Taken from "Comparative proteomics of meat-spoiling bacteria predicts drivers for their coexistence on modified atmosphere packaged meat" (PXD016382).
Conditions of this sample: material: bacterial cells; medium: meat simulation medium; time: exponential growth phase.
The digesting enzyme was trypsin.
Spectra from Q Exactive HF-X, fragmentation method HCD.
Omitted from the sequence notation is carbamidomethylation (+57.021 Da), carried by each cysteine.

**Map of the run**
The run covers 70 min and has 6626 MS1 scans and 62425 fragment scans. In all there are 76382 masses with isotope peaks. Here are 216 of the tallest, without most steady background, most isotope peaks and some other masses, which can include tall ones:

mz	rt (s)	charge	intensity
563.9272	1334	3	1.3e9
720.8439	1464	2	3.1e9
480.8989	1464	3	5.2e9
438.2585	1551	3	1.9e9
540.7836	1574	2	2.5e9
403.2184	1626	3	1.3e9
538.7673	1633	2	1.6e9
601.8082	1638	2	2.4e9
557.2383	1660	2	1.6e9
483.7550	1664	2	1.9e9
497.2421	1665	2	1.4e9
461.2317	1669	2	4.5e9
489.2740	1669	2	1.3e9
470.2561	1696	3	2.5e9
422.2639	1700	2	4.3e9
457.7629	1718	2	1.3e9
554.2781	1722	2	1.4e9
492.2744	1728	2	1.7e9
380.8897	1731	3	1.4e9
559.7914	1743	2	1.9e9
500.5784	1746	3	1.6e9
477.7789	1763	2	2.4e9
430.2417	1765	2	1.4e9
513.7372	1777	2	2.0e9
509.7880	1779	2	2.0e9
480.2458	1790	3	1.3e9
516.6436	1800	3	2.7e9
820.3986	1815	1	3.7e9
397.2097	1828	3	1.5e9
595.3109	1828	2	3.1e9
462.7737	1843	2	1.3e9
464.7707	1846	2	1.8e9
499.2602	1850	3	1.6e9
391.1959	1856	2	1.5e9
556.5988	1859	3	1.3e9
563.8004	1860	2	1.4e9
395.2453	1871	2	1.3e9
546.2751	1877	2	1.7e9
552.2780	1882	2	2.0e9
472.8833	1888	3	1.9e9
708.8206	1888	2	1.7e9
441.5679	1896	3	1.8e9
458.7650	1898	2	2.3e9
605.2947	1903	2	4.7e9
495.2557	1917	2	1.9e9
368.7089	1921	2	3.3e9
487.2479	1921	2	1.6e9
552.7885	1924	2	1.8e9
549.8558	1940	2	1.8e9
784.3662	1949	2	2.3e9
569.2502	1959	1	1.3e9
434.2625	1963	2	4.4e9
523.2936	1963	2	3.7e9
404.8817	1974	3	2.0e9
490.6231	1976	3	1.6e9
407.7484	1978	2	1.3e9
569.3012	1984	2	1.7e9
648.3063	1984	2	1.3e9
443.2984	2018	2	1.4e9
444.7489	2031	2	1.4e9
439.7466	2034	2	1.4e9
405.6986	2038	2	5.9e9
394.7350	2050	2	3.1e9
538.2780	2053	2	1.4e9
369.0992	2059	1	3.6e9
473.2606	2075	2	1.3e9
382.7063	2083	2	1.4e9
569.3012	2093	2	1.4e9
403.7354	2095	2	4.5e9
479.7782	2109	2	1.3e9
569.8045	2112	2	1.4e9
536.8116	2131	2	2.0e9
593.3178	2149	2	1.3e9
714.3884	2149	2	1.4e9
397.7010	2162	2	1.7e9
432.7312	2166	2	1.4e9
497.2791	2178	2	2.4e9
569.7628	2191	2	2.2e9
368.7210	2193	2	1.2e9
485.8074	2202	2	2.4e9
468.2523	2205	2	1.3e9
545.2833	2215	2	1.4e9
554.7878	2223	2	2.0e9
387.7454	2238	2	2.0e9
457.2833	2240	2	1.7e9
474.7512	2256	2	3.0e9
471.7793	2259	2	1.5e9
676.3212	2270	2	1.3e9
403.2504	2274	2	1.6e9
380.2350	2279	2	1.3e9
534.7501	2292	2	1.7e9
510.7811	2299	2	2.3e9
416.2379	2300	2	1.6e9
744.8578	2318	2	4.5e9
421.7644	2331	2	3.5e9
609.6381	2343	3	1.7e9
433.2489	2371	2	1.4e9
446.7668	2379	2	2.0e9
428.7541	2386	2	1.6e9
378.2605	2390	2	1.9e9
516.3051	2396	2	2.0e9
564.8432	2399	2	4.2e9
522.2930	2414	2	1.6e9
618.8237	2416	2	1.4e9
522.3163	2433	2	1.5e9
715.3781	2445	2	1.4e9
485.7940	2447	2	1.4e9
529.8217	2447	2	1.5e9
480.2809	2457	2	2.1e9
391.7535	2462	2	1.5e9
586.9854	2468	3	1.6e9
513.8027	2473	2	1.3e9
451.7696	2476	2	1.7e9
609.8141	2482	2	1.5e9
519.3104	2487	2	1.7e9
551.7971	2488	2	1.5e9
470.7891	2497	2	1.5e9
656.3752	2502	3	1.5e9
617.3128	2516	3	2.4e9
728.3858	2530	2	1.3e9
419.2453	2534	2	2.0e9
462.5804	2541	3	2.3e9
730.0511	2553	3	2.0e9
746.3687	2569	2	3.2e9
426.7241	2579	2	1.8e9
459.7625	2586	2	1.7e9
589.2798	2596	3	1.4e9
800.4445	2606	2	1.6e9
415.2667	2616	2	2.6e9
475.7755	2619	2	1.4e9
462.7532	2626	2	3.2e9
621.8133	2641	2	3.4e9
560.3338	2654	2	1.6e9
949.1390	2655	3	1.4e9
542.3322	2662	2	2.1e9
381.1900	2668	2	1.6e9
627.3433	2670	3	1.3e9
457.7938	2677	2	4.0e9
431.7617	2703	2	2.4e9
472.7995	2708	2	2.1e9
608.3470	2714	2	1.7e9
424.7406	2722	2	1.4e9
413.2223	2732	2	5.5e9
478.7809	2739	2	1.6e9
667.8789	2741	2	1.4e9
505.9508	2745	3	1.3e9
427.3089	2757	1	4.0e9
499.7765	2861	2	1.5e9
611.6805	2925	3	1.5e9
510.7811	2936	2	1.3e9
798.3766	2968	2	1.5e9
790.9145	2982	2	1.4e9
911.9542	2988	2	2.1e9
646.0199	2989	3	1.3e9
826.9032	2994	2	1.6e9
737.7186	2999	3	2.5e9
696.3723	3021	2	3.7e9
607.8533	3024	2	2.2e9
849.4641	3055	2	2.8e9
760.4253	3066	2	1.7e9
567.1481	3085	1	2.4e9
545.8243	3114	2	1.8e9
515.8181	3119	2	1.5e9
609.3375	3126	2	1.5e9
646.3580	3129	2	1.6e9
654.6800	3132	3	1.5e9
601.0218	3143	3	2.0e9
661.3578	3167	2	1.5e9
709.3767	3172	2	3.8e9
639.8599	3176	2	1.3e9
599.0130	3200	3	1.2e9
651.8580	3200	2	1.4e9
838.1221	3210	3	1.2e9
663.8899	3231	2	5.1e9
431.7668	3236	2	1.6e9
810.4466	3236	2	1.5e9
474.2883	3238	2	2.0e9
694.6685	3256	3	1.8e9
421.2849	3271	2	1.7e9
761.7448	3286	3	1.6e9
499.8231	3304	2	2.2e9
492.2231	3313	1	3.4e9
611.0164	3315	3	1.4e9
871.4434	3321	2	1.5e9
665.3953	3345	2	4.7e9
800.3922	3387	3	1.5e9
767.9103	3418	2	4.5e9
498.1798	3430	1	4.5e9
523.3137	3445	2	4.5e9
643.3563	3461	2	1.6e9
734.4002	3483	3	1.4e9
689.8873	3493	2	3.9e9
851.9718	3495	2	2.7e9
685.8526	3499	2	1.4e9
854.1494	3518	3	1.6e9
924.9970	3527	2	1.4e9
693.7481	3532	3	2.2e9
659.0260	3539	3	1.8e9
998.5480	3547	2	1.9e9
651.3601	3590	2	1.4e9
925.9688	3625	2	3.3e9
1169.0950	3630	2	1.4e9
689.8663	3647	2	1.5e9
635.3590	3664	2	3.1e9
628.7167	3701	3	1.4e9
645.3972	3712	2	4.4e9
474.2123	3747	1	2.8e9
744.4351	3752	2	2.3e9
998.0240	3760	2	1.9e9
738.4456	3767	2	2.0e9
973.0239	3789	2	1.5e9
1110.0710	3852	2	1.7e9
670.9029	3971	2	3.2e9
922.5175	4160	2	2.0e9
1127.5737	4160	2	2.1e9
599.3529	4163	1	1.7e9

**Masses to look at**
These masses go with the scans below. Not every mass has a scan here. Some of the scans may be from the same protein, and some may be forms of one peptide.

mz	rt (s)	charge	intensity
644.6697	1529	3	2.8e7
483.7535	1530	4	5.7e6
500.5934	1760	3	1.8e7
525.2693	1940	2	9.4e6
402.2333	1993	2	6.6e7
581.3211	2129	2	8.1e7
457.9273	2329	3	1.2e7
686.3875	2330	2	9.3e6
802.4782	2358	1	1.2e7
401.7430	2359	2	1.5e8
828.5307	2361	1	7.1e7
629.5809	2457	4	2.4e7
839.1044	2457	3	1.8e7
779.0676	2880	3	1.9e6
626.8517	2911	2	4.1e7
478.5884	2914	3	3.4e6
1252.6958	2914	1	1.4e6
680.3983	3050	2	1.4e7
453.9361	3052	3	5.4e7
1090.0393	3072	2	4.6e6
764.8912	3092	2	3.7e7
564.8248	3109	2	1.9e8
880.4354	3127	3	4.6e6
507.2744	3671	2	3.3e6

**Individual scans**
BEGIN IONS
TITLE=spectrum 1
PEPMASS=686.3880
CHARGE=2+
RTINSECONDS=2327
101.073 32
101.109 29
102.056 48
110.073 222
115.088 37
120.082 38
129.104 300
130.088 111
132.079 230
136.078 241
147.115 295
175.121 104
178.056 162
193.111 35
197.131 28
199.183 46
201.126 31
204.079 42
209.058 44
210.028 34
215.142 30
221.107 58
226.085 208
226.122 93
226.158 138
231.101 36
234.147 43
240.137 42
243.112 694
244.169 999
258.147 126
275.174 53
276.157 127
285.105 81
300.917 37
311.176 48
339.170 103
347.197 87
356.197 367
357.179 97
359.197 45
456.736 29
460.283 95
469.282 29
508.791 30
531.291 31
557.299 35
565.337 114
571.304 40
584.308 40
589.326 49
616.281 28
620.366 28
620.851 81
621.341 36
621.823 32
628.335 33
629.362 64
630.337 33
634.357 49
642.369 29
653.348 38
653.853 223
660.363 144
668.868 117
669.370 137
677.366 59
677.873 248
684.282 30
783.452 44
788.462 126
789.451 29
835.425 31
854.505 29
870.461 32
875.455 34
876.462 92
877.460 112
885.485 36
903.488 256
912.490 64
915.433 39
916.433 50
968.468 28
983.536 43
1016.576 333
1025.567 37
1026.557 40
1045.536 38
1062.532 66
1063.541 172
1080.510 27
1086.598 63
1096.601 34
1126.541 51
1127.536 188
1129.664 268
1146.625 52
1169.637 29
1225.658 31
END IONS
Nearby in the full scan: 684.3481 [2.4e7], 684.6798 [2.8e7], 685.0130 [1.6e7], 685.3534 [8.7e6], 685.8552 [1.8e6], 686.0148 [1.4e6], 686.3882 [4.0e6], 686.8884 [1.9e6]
Interpreted peaks: 147.12 = y1; 276.16 = y2; 347.20 = y3; 460.28 = y4; 589.33 = y5; 660.36 = y6; 788.46 = y7; 903.49 = y8; 1016.58 = y9; 508.79 = y9 2+; 1129.66 = y10; 565.34 = y10 2+; 629.36 = y11 2+; 243.11 = b2; 356.20 = b3; 469.28 = b4; 584.31 = b5; 783.45 = b7; 912.49 = b8; 1025.57 = b9; 1096.60 = b10; 1225.66 = b11; 129.10 = y1-H2O; 130.09 = y1-NH3; 258.15 = y2-H2O; 885.49 = y8-H2O; 620.85 = y11-NH3 2+; 226.09 = b2-NH3; 339.17 = b3-NH3; 677.87 = parent-NH3 2+; 101.07 = imm Q; 101.11 = imm K; 102.06 = imm E
Best candidate: NQLLDKAELAEK
Match probability: 99%

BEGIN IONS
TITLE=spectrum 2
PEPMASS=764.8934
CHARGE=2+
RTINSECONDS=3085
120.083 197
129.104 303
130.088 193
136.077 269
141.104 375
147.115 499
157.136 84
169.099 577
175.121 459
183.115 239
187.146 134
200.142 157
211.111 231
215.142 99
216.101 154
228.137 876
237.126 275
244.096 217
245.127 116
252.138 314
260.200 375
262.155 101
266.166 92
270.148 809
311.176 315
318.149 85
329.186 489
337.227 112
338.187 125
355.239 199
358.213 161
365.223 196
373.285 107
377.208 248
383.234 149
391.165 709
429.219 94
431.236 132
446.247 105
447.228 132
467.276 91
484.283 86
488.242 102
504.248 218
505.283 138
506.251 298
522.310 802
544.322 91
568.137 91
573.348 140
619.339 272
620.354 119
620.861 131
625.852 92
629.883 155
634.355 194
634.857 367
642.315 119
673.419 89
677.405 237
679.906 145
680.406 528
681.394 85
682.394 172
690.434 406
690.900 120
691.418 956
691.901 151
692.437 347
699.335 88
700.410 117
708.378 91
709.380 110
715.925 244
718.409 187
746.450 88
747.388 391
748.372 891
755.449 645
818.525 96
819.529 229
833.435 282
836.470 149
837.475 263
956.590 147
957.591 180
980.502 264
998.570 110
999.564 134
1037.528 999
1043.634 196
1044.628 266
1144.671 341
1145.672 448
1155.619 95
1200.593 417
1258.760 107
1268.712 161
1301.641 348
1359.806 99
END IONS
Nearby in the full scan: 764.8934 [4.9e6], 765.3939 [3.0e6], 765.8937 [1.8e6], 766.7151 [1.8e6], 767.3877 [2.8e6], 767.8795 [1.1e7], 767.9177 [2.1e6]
Interpreted peaks: 147.12 = y1; 377.21 = y3; 506.25 = y4; 619.34 = y5; 718.41 = y6; 833.44 = y7; 980.50 = y8; 1037.53 = y9; 1200.59 = y10; 1301.64 = y11; 228.14 = b2; 329.19 = b3; 129.10 = y1-H2O; 130.09 = y1-NH3; 488.24 = y4-H2O; 642.32 = y11-H2O 2+; 699.34 = y12-H2O 2+; 211.11 = b2-NH3; 311.18 = b3-H2O; 200.14 = a2; 120.08 = imm F; 136.08 = imm Y
Best candidate: LNTYGFDVIETEK
Match probability: 99%

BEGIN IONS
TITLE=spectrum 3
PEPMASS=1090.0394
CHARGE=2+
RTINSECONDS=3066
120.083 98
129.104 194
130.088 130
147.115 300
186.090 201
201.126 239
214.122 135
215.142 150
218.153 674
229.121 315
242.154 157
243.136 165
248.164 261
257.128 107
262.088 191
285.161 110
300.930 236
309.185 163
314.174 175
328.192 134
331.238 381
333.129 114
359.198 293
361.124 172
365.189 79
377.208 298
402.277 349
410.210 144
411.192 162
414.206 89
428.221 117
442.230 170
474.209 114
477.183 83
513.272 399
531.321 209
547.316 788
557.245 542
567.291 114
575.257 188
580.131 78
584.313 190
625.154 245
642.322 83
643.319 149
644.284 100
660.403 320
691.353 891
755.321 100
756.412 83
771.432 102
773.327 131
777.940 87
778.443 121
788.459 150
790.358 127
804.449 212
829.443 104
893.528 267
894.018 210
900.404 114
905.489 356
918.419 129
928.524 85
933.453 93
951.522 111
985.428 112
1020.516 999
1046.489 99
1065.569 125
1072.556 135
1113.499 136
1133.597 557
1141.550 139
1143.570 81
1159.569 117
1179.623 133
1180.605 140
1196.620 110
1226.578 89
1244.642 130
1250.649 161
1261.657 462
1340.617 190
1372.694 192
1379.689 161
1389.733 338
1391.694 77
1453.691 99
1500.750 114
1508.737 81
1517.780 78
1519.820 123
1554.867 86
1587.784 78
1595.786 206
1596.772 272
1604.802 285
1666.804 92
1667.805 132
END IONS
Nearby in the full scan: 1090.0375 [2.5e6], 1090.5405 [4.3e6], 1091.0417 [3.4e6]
Interpreted peaks: 147.12 = y1; 248.16 = y2; 377.21 = y3; 547.32 = y5; 660.40 = y6; 788.46 = y7; 951.52 = y8; 1065.57 = y9; 1179.62 = y10; 1250.65 = y11; 1379.69 = y12; 1508.74 = y13; 1595.79 = y14; 1666.80 = y15; 229.12 = b2; 328.19 = b3; 442.23 = b4; 513.27 = b5; 584.31 = b6; 129.10 = y1-H2O; 130.09 = y1-NH3; 359.20 = y3-H2O; 771.43 = y7-NH3; 567.29 = b6-NH3; 201.13 = a2; 257.13 = internal-NAA; 285.16 = internal-VNA; 1667.81 = y15 iso1
Best candidate: DIVNAASEEANNYQIGIETK
Match probability: 99%
Probably co-isolated: ELANM(ox)SQQQIDTICEAIAK (2+, m/z 1090.02): 218.15 = y2; 243.14 = b2; 314.17 = b3; 331.24 = y3; 402.28 = y4; 428.22 = b4; 531.32 = y5; 575.26 = b5; 691.35 = y6; 905.49 = y8; 1020.52 = y9; 1133.60 = y10; 1261.66 = y11; 1517.78 = y13

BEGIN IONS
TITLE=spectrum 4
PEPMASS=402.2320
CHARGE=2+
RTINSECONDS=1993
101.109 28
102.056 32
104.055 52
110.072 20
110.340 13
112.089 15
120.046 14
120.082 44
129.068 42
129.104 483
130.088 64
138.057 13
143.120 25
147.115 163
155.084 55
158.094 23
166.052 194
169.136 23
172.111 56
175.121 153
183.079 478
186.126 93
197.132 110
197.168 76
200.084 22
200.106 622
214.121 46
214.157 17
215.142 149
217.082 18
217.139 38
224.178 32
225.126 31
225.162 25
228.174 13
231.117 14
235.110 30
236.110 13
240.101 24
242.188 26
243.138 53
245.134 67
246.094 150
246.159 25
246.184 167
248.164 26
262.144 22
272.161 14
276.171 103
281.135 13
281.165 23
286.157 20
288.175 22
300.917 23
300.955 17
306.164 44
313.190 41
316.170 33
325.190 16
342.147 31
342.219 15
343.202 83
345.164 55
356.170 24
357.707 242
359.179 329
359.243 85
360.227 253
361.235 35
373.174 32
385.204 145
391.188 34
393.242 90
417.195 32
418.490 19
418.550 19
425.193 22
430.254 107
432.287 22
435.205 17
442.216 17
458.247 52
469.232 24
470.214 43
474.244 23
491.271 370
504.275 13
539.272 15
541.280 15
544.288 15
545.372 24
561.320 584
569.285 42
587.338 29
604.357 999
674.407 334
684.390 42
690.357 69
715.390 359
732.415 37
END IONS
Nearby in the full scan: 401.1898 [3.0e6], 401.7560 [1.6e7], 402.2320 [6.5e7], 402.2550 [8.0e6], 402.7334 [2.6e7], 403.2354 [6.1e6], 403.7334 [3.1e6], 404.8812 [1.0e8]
Interpreted peaks: 147.12 = y1; 246.18 = y2; 360.23 = y3; 491.27 = y4; 604.36 = y5; 732.42 = y6; 200.11 = b2; 313.19 = b3; 129.10 = y1-H2O; 130.09 = y1-NH3; 228.17 = y2-H2O; 342.22 = y3-H2O; 343.20 = y3-NH3; 474.24 = y4-NH3; 715.39 = y6-NH3; 183.08 = b2-NH3; 172.11 = a2; 186.13 = internal-NV-CO; 214.12 = internal-NV; 217.14 = internal-LM-CO; 245.13 = internal-LM; 246.09 = internal-MN; 345.16 = internal-MNV; 359.18 = internal-LMN; 458.25 = internal-LMNV; 101.11 = imm K; 104.06 = imm M
Best candidate: AQLMNVK
Match probability: 99%

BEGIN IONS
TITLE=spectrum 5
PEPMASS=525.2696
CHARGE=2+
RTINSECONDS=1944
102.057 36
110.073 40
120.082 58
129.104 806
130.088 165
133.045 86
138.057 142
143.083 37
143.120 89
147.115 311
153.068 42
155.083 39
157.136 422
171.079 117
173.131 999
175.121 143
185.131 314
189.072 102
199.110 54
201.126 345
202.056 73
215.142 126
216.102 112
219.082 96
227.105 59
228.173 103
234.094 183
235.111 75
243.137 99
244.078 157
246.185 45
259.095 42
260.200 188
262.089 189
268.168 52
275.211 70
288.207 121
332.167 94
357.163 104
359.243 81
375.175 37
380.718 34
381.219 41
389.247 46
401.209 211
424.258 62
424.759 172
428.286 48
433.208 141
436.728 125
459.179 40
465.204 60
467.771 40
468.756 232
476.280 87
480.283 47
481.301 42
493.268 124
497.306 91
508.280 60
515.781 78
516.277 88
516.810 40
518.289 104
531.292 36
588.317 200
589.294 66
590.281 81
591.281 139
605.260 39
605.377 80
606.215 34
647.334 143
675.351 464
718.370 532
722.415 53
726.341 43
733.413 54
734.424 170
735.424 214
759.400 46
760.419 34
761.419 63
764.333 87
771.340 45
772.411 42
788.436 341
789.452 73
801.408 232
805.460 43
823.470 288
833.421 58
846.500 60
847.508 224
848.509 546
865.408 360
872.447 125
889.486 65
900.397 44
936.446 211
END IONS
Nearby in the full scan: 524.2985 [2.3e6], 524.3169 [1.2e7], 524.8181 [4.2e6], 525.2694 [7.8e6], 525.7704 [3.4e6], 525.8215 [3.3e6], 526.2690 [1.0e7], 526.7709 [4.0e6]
Interpreted peaks: 147.12 = y1; 260.20 = y2; 389.25 = y3; 518.29 = y4; 647.33 = y5; 718.37 = y6; 865.41 = y7; 433.21 = y7 2+; 936.45 = y8; 185.13 = b2; 332.17 = b3; 129.10 = y1-H2O; 130.09 = y1-NH3; 801.41 = y7-CH4SO; 401.21 = y7-CH4SO 2+; 872.45 = y8-CH4SO; 268.17 = b3-CH4SO; 726.34 = b7-CH4SO; 157.14 = a2; 493.27 = parent-CH4SO 2+; 459.18 = internal-AEEE; 102.06 = imm E
Best candidate: LAM(ox)AEEELK
Match probability: 99%

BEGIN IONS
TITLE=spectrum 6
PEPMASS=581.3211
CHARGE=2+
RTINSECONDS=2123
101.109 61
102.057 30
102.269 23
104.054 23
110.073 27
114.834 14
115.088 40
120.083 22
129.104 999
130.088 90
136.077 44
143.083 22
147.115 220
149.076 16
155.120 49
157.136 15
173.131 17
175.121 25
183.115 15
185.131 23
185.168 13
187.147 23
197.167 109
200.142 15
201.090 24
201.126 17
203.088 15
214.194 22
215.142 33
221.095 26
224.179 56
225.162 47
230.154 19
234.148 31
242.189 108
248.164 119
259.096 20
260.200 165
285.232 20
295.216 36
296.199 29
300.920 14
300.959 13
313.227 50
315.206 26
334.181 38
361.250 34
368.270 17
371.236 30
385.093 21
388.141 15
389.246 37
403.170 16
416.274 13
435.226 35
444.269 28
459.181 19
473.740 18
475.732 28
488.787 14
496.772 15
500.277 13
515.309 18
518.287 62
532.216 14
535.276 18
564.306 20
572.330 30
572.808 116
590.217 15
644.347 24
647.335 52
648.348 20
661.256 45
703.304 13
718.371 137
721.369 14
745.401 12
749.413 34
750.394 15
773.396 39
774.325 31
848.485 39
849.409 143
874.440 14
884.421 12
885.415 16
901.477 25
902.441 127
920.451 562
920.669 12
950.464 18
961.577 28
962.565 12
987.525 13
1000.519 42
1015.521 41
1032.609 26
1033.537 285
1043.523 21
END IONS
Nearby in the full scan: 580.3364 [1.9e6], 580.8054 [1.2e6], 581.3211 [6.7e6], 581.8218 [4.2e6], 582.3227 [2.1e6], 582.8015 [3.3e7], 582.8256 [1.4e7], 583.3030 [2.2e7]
Against scan 5, the neutral mass is about 112.10 Da heavier. Shared peaks include that scan's y1, y2, y3, y4, y5 and y6. Shifted by that mass: that scan's b3 to 444.27 (b4 here).
Interpreted peaks: 147.12 = y1; 260.20 = y2; 389.25 = y3; 518.29 = y4; 647.34 = y5; 718.37 = y6; 849.41 = y7; 920.45 = y8; 1033.54 = y9; 242.19 = b2; 313.23 = b3; 444.27 = b4; 515.31 = b5; 644.35 = b6; 773.40 = b7; 902.44 = b8; 1015.52 = b9; 129.10 = y1-H2O; 130.09 = y1-NH3; 371.24 = y3-H2O; 500.28 = y4-H2O; 224.18 = b2-H2O; 225.16 = b2-NH3; 295.22 = b3-H2O; 296.20 = b3-NH3; 884.42 = b8-H2O; 885.42 = b8-NH3; 101.11 = a1; 214.19 = a2; 285.23 = a3; 416.27 = a4; 745.40 = a7; 874.44 = a8; 987.53 = a9; 572.81 = parent-NH3 2+; 157.14 = internal-LA-CO; 185.13 = internal-LA; 201.09 = internal-AE; 203.09 = internal-AM; 259.10 = internal-EE; 388.14 = internal-EEE; 403.17 = internal-AMAE; 459.18 = internal-AEEE; 102.06 = imm E; 104.05 = imm M
Best candidate: KLAMAEEELK
Match probability: 99%

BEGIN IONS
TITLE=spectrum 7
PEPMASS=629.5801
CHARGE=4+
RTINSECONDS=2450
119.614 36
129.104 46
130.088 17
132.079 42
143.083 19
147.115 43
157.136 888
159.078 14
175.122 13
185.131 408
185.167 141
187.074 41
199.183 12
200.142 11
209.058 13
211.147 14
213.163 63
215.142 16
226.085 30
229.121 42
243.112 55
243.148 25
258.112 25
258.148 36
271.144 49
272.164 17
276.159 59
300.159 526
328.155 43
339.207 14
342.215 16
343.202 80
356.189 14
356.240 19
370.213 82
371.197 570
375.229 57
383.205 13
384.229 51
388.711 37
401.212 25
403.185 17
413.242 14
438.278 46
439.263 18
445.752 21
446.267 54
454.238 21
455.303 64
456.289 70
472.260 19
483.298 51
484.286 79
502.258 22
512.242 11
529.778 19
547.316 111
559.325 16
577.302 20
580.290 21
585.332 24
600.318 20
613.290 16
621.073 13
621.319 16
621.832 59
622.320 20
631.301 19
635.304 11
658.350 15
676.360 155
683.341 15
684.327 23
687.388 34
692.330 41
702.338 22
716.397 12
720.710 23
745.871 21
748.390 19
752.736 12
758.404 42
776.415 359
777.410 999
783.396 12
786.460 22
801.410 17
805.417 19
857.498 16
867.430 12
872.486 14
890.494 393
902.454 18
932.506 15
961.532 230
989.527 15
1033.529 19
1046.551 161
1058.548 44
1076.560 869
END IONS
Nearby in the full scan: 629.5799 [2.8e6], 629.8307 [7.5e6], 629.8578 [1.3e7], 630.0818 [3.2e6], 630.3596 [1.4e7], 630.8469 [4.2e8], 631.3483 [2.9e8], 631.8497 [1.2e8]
Interpreted peaks: 147.12 = y1; 577.30 = y5; 692.33 = y6; 805.42 = y7; 745.87 = y13 2+; 902.45 = y16 2+; 720.71 = y19 3+; 758.40 = y20 3+; 243.11 = b2; 129.10 = y1-H2O; 130.09 = y1-NH3; 226.09 = b2-NH3; 783.40 = b14-NH3 2+
Best candidate: NQLLDKAELAEKDNQLDNQSTK
Match probability: 90%
Probably co-isolated: VIGGGVPVGAYGGR (2+, m/z 629.86): 175.12 = y1; 213.16 = b2; 384.23 = b5; 483.30 = b6; 580.29 = y6; 776.42 = y8; 932.51 = y10; 989.53 = y11; 1046.55 = y12

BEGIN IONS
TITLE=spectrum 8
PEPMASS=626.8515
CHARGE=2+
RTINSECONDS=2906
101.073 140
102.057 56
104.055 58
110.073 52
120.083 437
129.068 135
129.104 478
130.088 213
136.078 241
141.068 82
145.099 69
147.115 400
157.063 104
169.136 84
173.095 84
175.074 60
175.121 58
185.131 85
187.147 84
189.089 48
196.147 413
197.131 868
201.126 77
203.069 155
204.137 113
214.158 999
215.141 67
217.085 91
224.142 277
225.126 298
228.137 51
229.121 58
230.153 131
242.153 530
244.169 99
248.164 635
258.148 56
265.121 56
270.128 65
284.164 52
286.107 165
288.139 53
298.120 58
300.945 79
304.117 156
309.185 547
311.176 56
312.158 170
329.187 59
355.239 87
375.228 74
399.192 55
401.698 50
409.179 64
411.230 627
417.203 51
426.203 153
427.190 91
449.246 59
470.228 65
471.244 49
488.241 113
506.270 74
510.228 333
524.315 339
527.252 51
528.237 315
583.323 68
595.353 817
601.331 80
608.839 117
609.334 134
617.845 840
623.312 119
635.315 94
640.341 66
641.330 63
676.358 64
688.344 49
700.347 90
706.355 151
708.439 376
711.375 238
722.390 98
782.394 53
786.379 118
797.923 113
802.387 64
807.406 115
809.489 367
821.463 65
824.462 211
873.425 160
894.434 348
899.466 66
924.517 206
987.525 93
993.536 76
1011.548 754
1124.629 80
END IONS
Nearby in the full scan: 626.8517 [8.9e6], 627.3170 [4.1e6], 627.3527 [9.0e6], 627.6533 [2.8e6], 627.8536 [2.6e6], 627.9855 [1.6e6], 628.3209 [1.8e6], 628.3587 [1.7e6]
Interpreted peaks: 147.12 = y1; 248.16 = y2; 411.23 = y3; 524.32 = y4; 595.35 = y5; 708.44 = y6; 809.49 = y7; 924.52 = y8; 1011.55 = y9; 1124.63 = y10; 242.15 = b2; 329.19 = b3; 129.10 = y1-H2O; 130.09 = y1-NH3; 230.15 = y2-H2O; 993.54 = y9-H2O; 224.14 = b2-H2O; 225.13 = b2-NH3; 311.18 = b3-H2O; 312.16 = b3-NH3; 426.20 = b4-H2O; 427.19 = b4-NH3; 527.25 = b5-H2O; 528.24 = b5-NH3; 640.34 = b6-H2O; 711.38 = b7-H2O; 824.46 = b8-H2O; 987.53 = b9-H2O; 101.07 = a1; 214.16 = a2; 617.85 = parent-H2O 2+; 175.07 = internal-SD-CO; 185.13 = internal-IA; 187.15 = internal-TI-CO; 189.09 = internal-DT-CO; 197.13 = internal-TI-H2O; 201.13 = internal-LS; 203.07 = internal-SD; 215.14 = internal-TI; 217.09 = internal-DT; 265.12 = internal-YT; 286.11 = internal-SDT-H2O; 304.12 = internal-SDT; 417.20 = internal-LSDT; 449.25 = internal-ALYT; 136.08 = imm Y
Best candidate: QLSDTIALYTK
Match probability: 99%

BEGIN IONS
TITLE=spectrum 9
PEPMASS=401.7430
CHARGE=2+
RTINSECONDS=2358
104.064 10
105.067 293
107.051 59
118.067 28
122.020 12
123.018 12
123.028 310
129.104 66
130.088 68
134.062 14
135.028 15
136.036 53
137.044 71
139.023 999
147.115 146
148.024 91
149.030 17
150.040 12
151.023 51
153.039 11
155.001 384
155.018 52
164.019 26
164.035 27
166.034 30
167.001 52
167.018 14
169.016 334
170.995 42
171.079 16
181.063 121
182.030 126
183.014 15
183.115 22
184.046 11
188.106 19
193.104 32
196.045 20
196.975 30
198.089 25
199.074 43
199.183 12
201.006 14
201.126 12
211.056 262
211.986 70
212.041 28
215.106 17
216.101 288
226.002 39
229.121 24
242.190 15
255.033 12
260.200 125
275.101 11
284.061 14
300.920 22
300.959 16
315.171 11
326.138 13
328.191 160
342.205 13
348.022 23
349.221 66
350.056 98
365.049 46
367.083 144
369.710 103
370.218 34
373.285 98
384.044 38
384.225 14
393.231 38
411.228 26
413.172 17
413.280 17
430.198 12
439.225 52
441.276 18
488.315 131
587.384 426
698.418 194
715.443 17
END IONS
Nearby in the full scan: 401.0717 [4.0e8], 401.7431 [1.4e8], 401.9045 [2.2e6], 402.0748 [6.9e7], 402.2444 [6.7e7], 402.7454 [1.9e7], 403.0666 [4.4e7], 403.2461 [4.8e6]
Interpreted peaks: 147.12 = y1; 260.20 = y2; 373.29 = y3; 488.32 = y4; 587.38 = y5; 715.44 = y6; 216.10 = b2; 315.17 = b3; 430.20 = b4; 129.10 = y1-H2O; 130.09 = y1-NH3; 242.19 = y2-H2O; 698.42 = y6-NH3; 349.22 = y6-H2O 2+; 198.09 = b2-H2O; 199.07 = b2-NH3; 413.17 = b4-NH3; 188.11 = a2; 393.23 = parent-NH3 2+; 328.19 = internal-VDL; 342.21 = internal-DLL; 441.28 = internal-VDLL
Best candidate: SQVDLLK
Match probability: 99%

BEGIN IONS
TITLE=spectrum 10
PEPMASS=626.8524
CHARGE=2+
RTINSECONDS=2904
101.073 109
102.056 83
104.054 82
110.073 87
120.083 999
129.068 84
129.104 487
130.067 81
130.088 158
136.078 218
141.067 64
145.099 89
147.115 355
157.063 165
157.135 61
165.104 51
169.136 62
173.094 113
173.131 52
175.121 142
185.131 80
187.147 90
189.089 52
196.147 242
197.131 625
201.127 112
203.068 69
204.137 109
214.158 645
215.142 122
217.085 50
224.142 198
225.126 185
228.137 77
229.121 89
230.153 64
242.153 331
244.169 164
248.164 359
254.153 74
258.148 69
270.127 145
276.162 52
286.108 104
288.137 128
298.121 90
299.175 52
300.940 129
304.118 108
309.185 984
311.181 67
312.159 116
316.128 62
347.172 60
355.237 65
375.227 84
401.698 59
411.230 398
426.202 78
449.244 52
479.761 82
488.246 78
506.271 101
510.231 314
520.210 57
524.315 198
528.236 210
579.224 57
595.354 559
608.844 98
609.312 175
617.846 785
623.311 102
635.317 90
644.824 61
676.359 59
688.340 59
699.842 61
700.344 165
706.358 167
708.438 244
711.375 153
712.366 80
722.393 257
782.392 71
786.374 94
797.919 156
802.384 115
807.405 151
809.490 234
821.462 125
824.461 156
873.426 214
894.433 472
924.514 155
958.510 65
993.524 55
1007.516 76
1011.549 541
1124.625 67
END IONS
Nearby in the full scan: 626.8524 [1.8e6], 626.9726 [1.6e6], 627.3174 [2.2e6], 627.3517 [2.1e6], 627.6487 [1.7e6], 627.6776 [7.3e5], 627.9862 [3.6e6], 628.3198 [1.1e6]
The same precursor as scan 8 and at about the same time. The peaks in common include scan 8's y3, y4, y5, y6, y7, y8, y9 and y10.
Interpreted peaks: 147.12 = y1; 248.16 = y2; 411.23 = y3; 524.32 = y4; 595.35 = y5; 708.44 = y6; 809.49 = y7; 924.51 = y8; 1011.55 = y9; 1124.63 = y10; 242.15 = b2; 129.10 = y1-H2O; 130.09 = y1-NH3; 230.15 = y2-H2O; 224.14 = b2-H2O; 225.13 = b2-NH3; 312.16 = b3-NH3; 426.20 = b4-H2O; 528.24 = b5-NH3; 711.38 = b7-H2O; 712.37 = b7-NH3; 824.46 = b8-H2O; 101.07 = a1; 214.16 = a2; 617.85 = parent-H2O 2+; 286.11 = internal-SDT-H2O; 304.12 = internal-SDT; 449.24 = internal-ALYT; 136.08 = imm Y
Best candidate: QLSDTIALYTK
Match probability: 99%
Probably co-isolated: EWFQENSHVLVYGDR (3+, m/z 626.97): 175.12 = y1; 347.17 = y3; 609.31 = y5; 722.39 = y6; 821.46 = y7

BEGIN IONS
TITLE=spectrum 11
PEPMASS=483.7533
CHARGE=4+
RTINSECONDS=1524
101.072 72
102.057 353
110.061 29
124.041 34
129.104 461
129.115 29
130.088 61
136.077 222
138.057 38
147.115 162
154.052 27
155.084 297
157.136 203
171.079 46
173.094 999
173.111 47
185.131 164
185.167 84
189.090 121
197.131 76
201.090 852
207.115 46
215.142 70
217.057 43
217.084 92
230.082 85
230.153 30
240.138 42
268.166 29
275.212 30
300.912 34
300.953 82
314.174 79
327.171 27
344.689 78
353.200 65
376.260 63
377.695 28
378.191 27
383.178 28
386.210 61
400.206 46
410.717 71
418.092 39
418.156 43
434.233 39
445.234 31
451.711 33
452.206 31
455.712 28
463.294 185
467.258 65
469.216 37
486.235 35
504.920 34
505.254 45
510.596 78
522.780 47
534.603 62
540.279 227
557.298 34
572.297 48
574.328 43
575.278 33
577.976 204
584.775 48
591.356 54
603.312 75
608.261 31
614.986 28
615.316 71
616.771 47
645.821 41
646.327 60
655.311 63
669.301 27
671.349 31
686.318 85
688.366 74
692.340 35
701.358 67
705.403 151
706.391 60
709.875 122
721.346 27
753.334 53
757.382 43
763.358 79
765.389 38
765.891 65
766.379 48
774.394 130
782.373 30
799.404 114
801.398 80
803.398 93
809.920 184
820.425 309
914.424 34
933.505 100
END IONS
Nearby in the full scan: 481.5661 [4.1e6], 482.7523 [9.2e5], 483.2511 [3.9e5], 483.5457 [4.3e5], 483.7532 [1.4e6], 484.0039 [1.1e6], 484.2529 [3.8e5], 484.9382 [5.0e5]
Interpreted peaks: 147.12 = y1; 275.21 = y2; 376.26 = y3; 463.29 = y4; 591.36 = y5; 705.40 = y6; 353.20 = y6 2+; 820.43 = y7; 410.72 = y7 2+; 933.51 = y8; 467.26 = y8 2+; 645.82 = y11 2+; 709.88 = y12 2+; 774.39 = y13 2+; 809.92 = y14 2+; 540.28 = y14 3+; 577.98 = y15 3+; 201.09 = b2; 314.17 = b3; 757.38 = b7; 129.10 = y1-H2O; 130.09 = y1-NH3; 574.33 = y5-NH3; 688.37 = y6-NH3; 344.69 = y6-NH3 2+; 803.40 = y7-NH3; 522.78 = y9-NH3 2+; 701.36 = y12-NH3 2+; 765.39 = y13-H2O 2+; 765.89 = y13-NH3 2+; 801.40 = y14-NH3 2+; 173.09 = a2; 157.14 = internal-LA-CO; 171.08 = internal-ST-H2O; 185.13 = internal-LA; 189.09 = internal-ST; 230.08 = internal-DN; 230.15 = internal-TK; 486.24 = internal-KDNQ; 101.07 = imm Q; 102.06 = imm E; 646.33 = y11 2+ iso1
Best candidate: AELAEKDNQLDNQSTKK
Match probability: 99%

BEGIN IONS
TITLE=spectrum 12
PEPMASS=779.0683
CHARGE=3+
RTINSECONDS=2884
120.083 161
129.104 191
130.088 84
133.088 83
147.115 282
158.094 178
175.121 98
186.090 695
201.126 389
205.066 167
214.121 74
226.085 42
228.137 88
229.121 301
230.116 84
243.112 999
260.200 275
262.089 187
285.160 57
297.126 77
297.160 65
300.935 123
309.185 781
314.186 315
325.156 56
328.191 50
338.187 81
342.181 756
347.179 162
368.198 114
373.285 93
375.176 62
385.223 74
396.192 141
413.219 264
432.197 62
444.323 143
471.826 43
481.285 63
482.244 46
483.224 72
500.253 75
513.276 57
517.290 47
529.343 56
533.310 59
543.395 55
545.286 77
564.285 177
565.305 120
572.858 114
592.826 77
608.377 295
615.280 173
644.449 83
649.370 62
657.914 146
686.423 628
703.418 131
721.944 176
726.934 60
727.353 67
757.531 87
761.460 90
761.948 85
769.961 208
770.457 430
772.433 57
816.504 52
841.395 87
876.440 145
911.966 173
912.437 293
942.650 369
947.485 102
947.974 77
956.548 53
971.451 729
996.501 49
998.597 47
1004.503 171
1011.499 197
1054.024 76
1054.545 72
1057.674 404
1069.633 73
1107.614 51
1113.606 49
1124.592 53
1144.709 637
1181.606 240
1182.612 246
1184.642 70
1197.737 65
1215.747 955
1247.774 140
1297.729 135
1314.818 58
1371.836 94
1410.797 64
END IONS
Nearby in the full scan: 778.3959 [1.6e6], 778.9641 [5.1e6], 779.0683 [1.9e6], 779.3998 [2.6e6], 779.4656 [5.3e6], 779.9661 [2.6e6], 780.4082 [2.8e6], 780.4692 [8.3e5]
Compared with scan 3, this peptide measures about 156.12 Da heavier. Recurring here: scan 3's b2, b3 and b5. Shifted by that mass: that scan's y5 to 703.42 (y6 here), y6 to 816.50 (y7 here).
Interpreted peaks: 175.12 = y1; 533.31 = y4; 703.42 = y6; 816.50 = y7; 876.44 = y15 2+; 911.97 = y16 2+; 947.49 = y17 2+; 1004.50 = y18 2+; 229.12 = b2; 328.19 = b3; 513.28 = b5; 158.09 = y1-NH3; 201.13 = a2
Best candidate: DIVNAASEEANNYQIGIETKR
Match probability: 90%
Probably co-isolated: M(ox)GGIGLVANYPEYR (2+, m/z 778.40): 205.07 = b2; 262.09 = b3; 338.19 = y2; 375.18 = b4; 432.20 = b5; 564.29 = y4; 727.35 = y5; 841.40 = y6; 912.44 = y7; 1011.50 = y8; 1124.59 = y9; 1181.61 = y10

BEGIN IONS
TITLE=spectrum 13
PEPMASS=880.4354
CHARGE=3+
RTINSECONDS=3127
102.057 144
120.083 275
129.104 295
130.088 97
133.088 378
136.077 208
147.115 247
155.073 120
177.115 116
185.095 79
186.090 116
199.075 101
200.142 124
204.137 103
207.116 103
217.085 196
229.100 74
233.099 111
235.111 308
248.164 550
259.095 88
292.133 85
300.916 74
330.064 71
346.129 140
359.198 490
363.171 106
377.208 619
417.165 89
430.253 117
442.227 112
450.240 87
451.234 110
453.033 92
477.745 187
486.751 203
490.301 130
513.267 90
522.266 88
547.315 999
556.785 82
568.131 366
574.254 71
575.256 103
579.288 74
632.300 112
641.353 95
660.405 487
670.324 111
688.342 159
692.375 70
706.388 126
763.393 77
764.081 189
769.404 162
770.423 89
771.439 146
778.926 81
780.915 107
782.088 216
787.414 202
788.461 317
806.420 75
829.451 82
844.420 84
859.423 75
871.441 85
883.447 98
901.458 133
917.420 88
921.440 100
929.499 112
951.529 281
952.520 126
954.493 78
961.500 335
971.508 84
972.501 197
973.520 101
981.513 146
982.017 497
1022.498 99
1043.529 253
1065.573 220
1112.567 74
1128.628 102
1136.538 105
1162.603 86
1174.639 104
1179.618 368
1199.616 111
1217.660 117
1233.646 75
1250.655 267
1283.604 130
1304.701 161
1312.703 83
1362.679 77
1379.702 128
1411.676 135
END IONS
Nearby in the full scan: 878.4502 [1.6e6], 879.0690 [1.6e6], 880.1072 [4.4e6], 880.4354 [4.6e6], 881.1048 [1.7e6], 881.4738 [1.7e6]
Interpreted peaks: 147.12 = y1; 248.16 = y2; 377.21 = y3; 547.32 = y5; 660.41 = y6; 788.46 = y7; 951.53 = y8; 1065.57 = y9; 1179.62 = y10; 1250.66 = y11; 1379.70 = y12; 575.26 = b5; 688.34 = b6; 787.41 = b7; 901.46 = b8; 451.23 = b8 2+; 972.50 = b9; 486.75 = b9 2+; 1043.53 = b10; 522.27 = b10 2+; 129.10 = y1-H2O; 130.09 = y1-NH3; 359.20 = y3-H2O; 771.44 = y7-NH3; 1162.60 = y10-NH3; 1362.68 = y12-NH3; 670.32 = b6-H2O; 769.40 = b7-H2O; 883.45 = b8-H2O; 442.23 = b8-H2O 2+; 954.49 = b9-H2O; 477.75 = b9-H2O 2+; 513.27 = b10-H2O 2+; 1112.57 = b11-H2O; 556.79 = b11-H2O 2+; 917.42 = b17-NH3 2+; 102.06 = a1; 233.10 = a2; 186.09 = internal-NA; 199.08 = internal-SE-H2O; 200.14 = internal-AK; 217.09 = internal-SE; 259.10 = internal-EE; 292.13 = internal-YQ; 346.13 = internal-SEE; 417.17 = internal-ASEE; 136.08 = imm Y
Best candidate: EMAKDIVNAASEEANNYQIGIETK via the M+1 peak
Match probability: 99%

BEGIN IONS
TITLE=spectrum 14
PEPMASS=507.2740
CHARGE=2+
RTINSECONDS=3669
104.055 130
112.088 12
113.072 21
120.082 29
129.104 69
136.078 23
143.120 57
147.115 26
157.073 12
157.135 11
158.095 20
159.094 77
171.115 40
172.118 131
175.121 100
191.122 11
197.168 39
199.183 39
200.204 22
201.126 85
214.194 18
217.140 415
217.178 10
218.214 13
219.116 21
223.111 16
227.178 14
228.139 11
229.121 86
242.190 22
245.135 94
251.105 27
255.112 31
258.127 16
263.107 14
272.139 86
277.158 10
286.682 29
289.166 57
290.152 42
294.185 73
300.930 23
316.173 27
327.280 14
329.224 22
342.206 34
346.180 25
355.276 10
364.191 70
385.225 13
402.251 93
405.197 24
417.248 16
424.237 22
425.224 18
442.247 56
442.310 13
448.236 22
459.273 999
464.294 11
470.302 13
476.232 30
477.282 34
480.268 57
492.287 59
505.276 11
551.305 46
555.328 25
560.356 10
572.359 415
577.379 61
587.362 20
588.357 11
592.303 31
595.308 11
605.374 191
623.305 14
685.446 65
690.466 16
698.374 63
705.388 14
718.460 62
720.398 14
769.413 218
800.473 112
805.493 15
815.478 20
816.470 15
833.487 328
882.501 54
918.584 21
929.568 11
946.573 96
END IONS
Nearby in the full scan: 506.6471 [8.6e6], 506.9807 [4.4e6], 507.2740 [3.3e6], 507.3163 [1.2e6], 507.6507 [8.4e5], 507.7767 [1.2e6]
Interpreted peaks: 147.12 = y1; 294.19 = y2; 480.27 = y3; 551.31 = y4; 698.37 = y5; 769.41 = y6; 882.50 = y7; 245.14 = b2; 316.17 = b3; 129.10 = y1-H2O; 277.16 = y2-NH3; 217.14 = a2; 290.15 = internal-AFA; 405.20 = internal-FAW; 104.06 = imm M; 120.08 = imm F; 159.09 = imm W
Best candidate: MLAFAWFK
Match probability: 99%

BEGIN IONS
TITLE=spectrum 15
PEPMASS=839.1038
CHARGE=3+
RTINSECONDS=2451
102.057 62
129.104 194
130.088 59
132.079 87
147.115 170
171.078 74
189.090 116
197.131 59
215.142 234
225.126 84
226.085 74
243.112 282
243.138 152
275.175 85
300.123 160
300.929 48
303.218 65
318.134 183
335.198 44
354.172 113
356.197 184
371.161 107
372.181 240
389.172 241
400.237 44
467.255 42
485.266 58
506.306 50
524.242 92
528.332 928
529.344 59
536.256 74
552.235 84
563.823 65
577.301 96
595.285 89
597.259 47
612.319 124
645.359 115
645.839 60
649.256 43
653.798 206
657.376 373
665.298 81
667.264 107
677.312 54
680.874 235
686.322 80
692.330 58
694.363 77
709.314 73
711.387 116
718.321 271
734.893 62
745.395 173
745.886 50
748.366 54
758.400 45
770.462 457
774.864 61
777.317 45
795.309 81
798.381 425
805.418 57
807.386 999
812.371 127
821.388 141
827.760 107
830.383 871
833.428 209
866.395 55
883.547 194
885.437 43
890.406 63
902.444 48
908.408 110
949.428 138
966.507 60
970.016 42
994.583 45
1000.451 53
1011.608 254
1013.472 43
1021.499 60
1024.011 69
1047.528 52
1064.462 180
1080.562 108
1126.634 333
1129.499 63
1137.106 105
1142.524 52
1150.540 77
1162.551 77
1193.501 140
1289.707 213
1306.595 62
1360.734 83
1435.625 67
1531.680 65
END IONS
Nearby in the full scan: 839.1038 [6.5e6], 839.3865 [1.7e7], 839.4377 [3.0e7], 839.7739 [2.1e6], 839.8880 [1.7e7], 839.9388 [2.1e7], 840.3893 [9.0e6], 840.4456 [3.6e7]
The same neutral mass as scan 7, in a different charge state and at about the same time. The peaks in common include that scan's b2, y1, y5, y6, y7, y16 2+ and y20 3+.
Interpreted peaks: 147.12 = y1; 335.20 = y3; 577.30 = y5; 692.33 = y6; 805.42 = y7; 1047.53 = y9; 1162.55 = y10; 902.44 = y16 2+; 966.51 = y17 2+; 1024.01 = y18 2+; 1080.56 = y19 2+; 1137.11 = y20 2+; 758.40 = y20 3+; 243.11 = b2; 356.20 = b3; 734.89 = b13 2+; 970.02 = b17 2+; 129.10 = y1-H2O; 130.09 = y1-NH3; 226.09 = b2-NH3; 833.43 = parent-NH3 3+; 102.06 = imm E
Best candidate: NQLLDKAELAEKDNQLDNQSTK
Match probability: 90%
Probably co-isolated: EIELEDHFENM(ox)GAK (2+, m/z 839.39): 243.14 = b2; 275.18 = y3; 372.18 = b3; 485.27 = b4; 536.26 = y5; 665.30 = y6; 812.37 = y7; 866.40 = b7; 949.43 = y8; 1013.47 = b8; 1064.46 = y9; 1193.50 = y10; 1306.60 = y11

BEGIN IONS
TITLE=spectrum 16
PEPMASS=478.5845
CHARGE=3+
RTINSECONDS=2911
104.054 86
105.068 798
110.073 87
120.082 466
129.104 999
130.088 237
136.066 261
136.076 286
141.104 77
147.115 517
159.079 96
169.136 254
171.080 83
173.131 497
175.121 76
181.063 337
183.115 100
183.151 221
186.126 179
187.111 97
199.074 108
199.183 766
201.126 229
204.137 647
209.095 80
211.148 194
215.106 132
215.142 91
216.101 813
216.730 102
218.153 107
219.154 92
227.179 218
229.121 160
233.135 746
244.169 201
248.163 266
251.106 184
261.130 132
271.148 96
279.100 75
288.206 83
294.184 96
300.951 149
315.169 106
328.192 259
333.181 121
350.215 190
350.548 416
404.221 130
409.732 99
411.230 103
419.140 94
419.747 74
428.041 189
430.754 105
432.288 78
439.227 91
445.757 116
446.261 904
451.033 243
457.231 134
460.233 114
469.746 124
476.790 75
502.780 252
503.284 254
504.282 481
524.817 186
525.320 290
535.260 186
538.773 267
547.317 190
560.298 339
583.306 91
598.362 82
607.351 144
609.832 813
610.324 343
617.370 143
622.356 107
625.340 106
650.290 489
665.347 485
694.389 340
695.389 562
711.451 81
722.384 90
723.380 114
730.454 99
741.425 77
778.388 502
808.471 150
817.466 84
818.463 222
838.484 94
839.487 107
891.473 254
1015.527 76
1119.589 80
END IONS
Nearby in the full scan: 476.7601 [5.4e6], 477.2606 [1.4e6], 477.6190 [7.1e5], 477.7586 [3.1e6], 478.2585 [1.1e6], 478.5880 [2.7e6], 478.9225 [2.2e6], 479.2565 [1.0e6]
Against scan 9, the neutral mass is about 631.26 Da heavier. The peaks in common include that scan's b2, b3 and y1. Shifted by that mass: scan 9's y2 to 891.47 (y8 here), y4 to 1119.59 (y10 here).
Interpreted peaks: 147.12 = y1; 204.14 = y2; 333.18 = y3; 404.22 = y4; 535.26 = y5; 650.29 = y6; 778.39 = y7; 891.47 = y8; 502.78 = y9 2+; 1119.59 = y10; 560.30 = y10 2+; 609.83 = y11 2+; 216.10 = b2; 315.17 = b3; 129.10 = y1-H2O; 130.09 = y1-NH3; 186.13 = y2-H2O; 187.11 = y2-NH3; 665.35 = y12-NH3 2+; 199.07 = b2-NH3; 328.19 = internal-VDL; 104.05 = imm M; 503.28 = y9 2+ iso1
Best candidate: SQVDLLKDMAEGK
Match probability: 90%

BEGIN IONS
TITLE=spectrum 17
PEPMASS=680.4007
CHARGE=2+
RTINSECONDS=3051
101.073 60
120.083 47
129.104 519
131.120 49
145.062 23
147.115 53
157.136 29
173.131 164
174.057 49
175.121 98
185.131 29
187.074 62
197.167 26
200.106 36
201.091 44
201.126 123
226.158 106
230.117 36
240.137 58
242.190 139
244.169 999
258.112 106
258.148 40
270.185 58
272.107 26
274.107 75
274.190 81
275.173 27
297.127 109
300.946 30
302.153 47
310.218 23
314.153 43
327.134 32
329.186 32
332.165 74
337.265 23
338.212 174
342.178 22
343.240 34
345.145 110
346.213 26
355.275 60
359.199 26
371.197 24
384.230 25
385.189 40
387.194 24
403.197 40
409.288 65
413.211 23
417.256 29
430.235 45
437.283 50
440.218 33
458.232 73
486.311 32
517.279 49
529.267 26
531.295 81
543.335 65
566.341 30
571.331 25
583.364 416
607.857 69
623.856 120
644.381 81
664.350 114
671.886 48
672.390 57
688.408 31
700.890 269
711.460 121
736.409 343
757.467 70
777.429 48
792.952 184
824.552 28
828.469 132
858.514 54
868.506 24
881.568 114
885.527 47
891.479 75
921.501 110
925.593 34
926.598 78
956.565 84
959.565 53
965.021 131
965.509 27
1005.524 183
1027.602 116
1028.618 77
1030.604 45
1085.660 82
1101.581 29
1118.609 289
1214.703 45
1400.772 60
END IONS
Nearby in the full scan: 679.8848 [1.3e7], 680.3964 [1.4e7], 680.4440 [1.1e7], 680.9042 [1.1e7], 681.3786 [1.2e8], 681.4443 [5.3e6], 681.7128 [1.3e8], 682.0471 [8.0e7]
Interpreted peaks: 175.12 = y1; 274.19 = y2; 517.28 = y4; 664.35 = y5; 777.43 = y6; 891.48 = y7; 1005.52 = y8; 1118.61 = y9; 623.86 = y10 2+; 242.19 = b2; 355.28 = b3; 583.36 = b5; 1101.58 = y9-NH3; 337.27 = b3-H2O; 566.34 = b5-NH3; 671.89 = parent-NH3 2+; 120.08 = imm F; 672.39 = parent-NH3 2+ iso1
Best candidate: LKLNNLFNEVR
Match probability: 99%
Probably co-isolated: SLQATGLEVTAIR (2+, m/z 679.89): 201.13 = b2; 329.19 = b3; 688.41 = y6; 858.51 = y8; 959.57 = y9; 1030.60 = y10

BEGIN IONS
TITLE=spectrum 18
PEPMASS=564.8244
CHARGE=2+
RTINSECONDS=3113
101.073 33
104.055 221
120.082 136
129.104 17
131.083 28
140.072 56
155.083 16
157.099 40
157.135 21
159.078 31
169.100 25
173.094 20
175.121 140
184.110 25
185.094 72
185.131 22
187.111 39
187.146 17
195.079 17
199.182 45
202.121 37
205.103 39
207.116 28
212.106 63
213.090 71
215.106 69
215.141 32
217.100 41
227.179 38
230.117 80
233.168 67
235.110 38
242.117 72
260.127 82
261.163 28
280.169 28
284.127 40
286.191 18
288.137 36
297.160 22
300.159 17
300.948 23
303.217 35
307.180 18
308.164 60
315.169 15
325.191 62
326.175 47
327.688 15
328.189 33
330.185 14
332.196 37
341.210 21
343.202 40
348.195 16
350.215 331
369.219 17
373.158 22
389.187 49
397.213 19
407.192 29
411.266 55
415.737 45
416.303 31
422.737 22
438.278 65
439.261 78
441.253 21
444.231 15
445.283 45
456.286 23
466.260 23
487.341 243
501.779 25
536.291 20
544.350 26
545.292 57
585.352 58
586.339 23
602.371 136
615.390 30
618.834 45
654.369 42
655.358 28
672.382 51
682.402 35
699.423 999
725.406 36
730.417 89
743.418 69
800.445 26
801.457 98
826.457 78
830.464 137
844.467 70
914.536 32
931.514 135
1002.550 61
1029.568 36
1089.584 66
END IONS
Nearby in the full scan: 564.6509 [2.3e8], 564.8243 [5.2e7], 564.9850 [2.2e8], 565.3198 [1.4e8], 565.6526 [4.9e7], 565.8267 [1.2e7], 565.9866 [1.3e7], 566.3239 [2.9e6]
Interpreted peaks: 332.20 = y3; 445.28 = y4; 544.35 = y5; 615.39 = y6; 730.42 = y7; 801.46 = y8; 914.54 = y9; 1029.57 = y10; 215.11 = b2; 328.19 = b3; 129.10 = y1-H2O; 315.17 = y3-NH3; 187.11 = a2
Best candidate: VDLADAVLNAK
Match probability: 90%

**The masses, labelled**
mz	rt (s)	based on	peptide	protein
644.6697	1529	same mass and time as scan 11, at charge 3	AELAEKDNQLDNQSTKK	Uncharacterized protein (A0AAW9JSW1)
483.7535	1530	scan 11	AELAEKDNQLDNQSTKK	Uncharacterized protein (A0AAW9JSW1)
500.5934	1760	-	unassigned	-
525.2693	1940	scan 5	LAM(ox)AEEELK	Uncharacterized protein (A0AAW9JSW1)
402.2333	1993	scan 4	AQLMNVK	Uncharacterized protein (A0AAW9JSW1)
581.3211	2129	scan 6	KLAMAEEELK	Uncharacterized protein (A0AAW9JSW1)
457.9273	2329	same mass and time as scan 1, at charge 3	NQLLDKAELAEK	Uncharacterized protein (A0AAW9JSW1)
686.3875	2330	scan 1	NQLLDKAELAEK	Uncharacterized protein (A0AAW9JSW1)
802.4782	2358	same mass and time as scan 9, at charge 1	SQVDLLK	Uncharacterized protein (A0AAW9JSW1)
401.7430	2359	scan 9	SQVDLLK	Uncharacterized protein (A0AAW9JSW1)
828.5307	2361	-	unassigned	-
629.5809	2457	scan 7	NQLLDKAELAEKDNQLDNQSTK	Uncharacterized protein (A0AAW9JSW1)
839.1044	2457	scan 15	NQLLDKAELAEKDNQLDNQSTK	Uncharacterized protein (A0AAW9JSW1)
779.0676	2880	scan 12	DIVNAASEEANNYQIGIETKR	Uncharacterized protein (A0AAW9JSW1)
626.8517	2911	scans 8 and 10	QLSDTIALYTK	Uncharacterized protein (A0AAW9JSW1)
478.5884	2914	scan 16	SQVDLLKDMAEGK	Uncharacterized protein (A0AAW9JSW1)
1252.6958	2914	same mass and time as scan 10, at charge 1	QLSDTIALYTK	Uncharacterized protein (A0AAW9JSW1)
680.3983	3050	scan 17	LKLNNLFNEVR	Uncharacterized protein (A0AAW9JSW1)
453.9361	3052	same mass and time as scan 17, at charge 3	LKLNNLFNEVR	Uncharacterized protein (A0AAW9JSW1)
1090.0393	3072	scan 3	DIVNAASEEANNYQIGIETK	Uncharacterized protein (A0AAW9JSW1)
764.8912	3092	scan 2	LNTYGFDVIETEK	Uncharacterized protein (A0AAW9JSW1)
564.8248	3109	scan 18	VDLADAVLNAK	Uncharacterized protein (A0AAW9JSW1)
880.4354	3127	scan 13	EMAKDIVNAASEEANNYQIGIETK via the M+1 peak	Uncharacterized protein (A0AAW9JSW1)
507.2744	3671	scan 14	MLAFAWFK	Uncharacterized protein (A0AAW9JSW1)

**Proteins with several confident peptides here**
- Scans 1, 2, 3, 4, 5, 6, 7, 8, 9, 10, 11, 12, 13, 14, 15, 16, 17 and 18: 16 peptides of Uncharacterized protein (RAK27_03275, A0AAW9JSW1). These scans cover residues 1-8, 85-94, 101-134, 149-161, 178-220 and 239-262 of its 265 residues.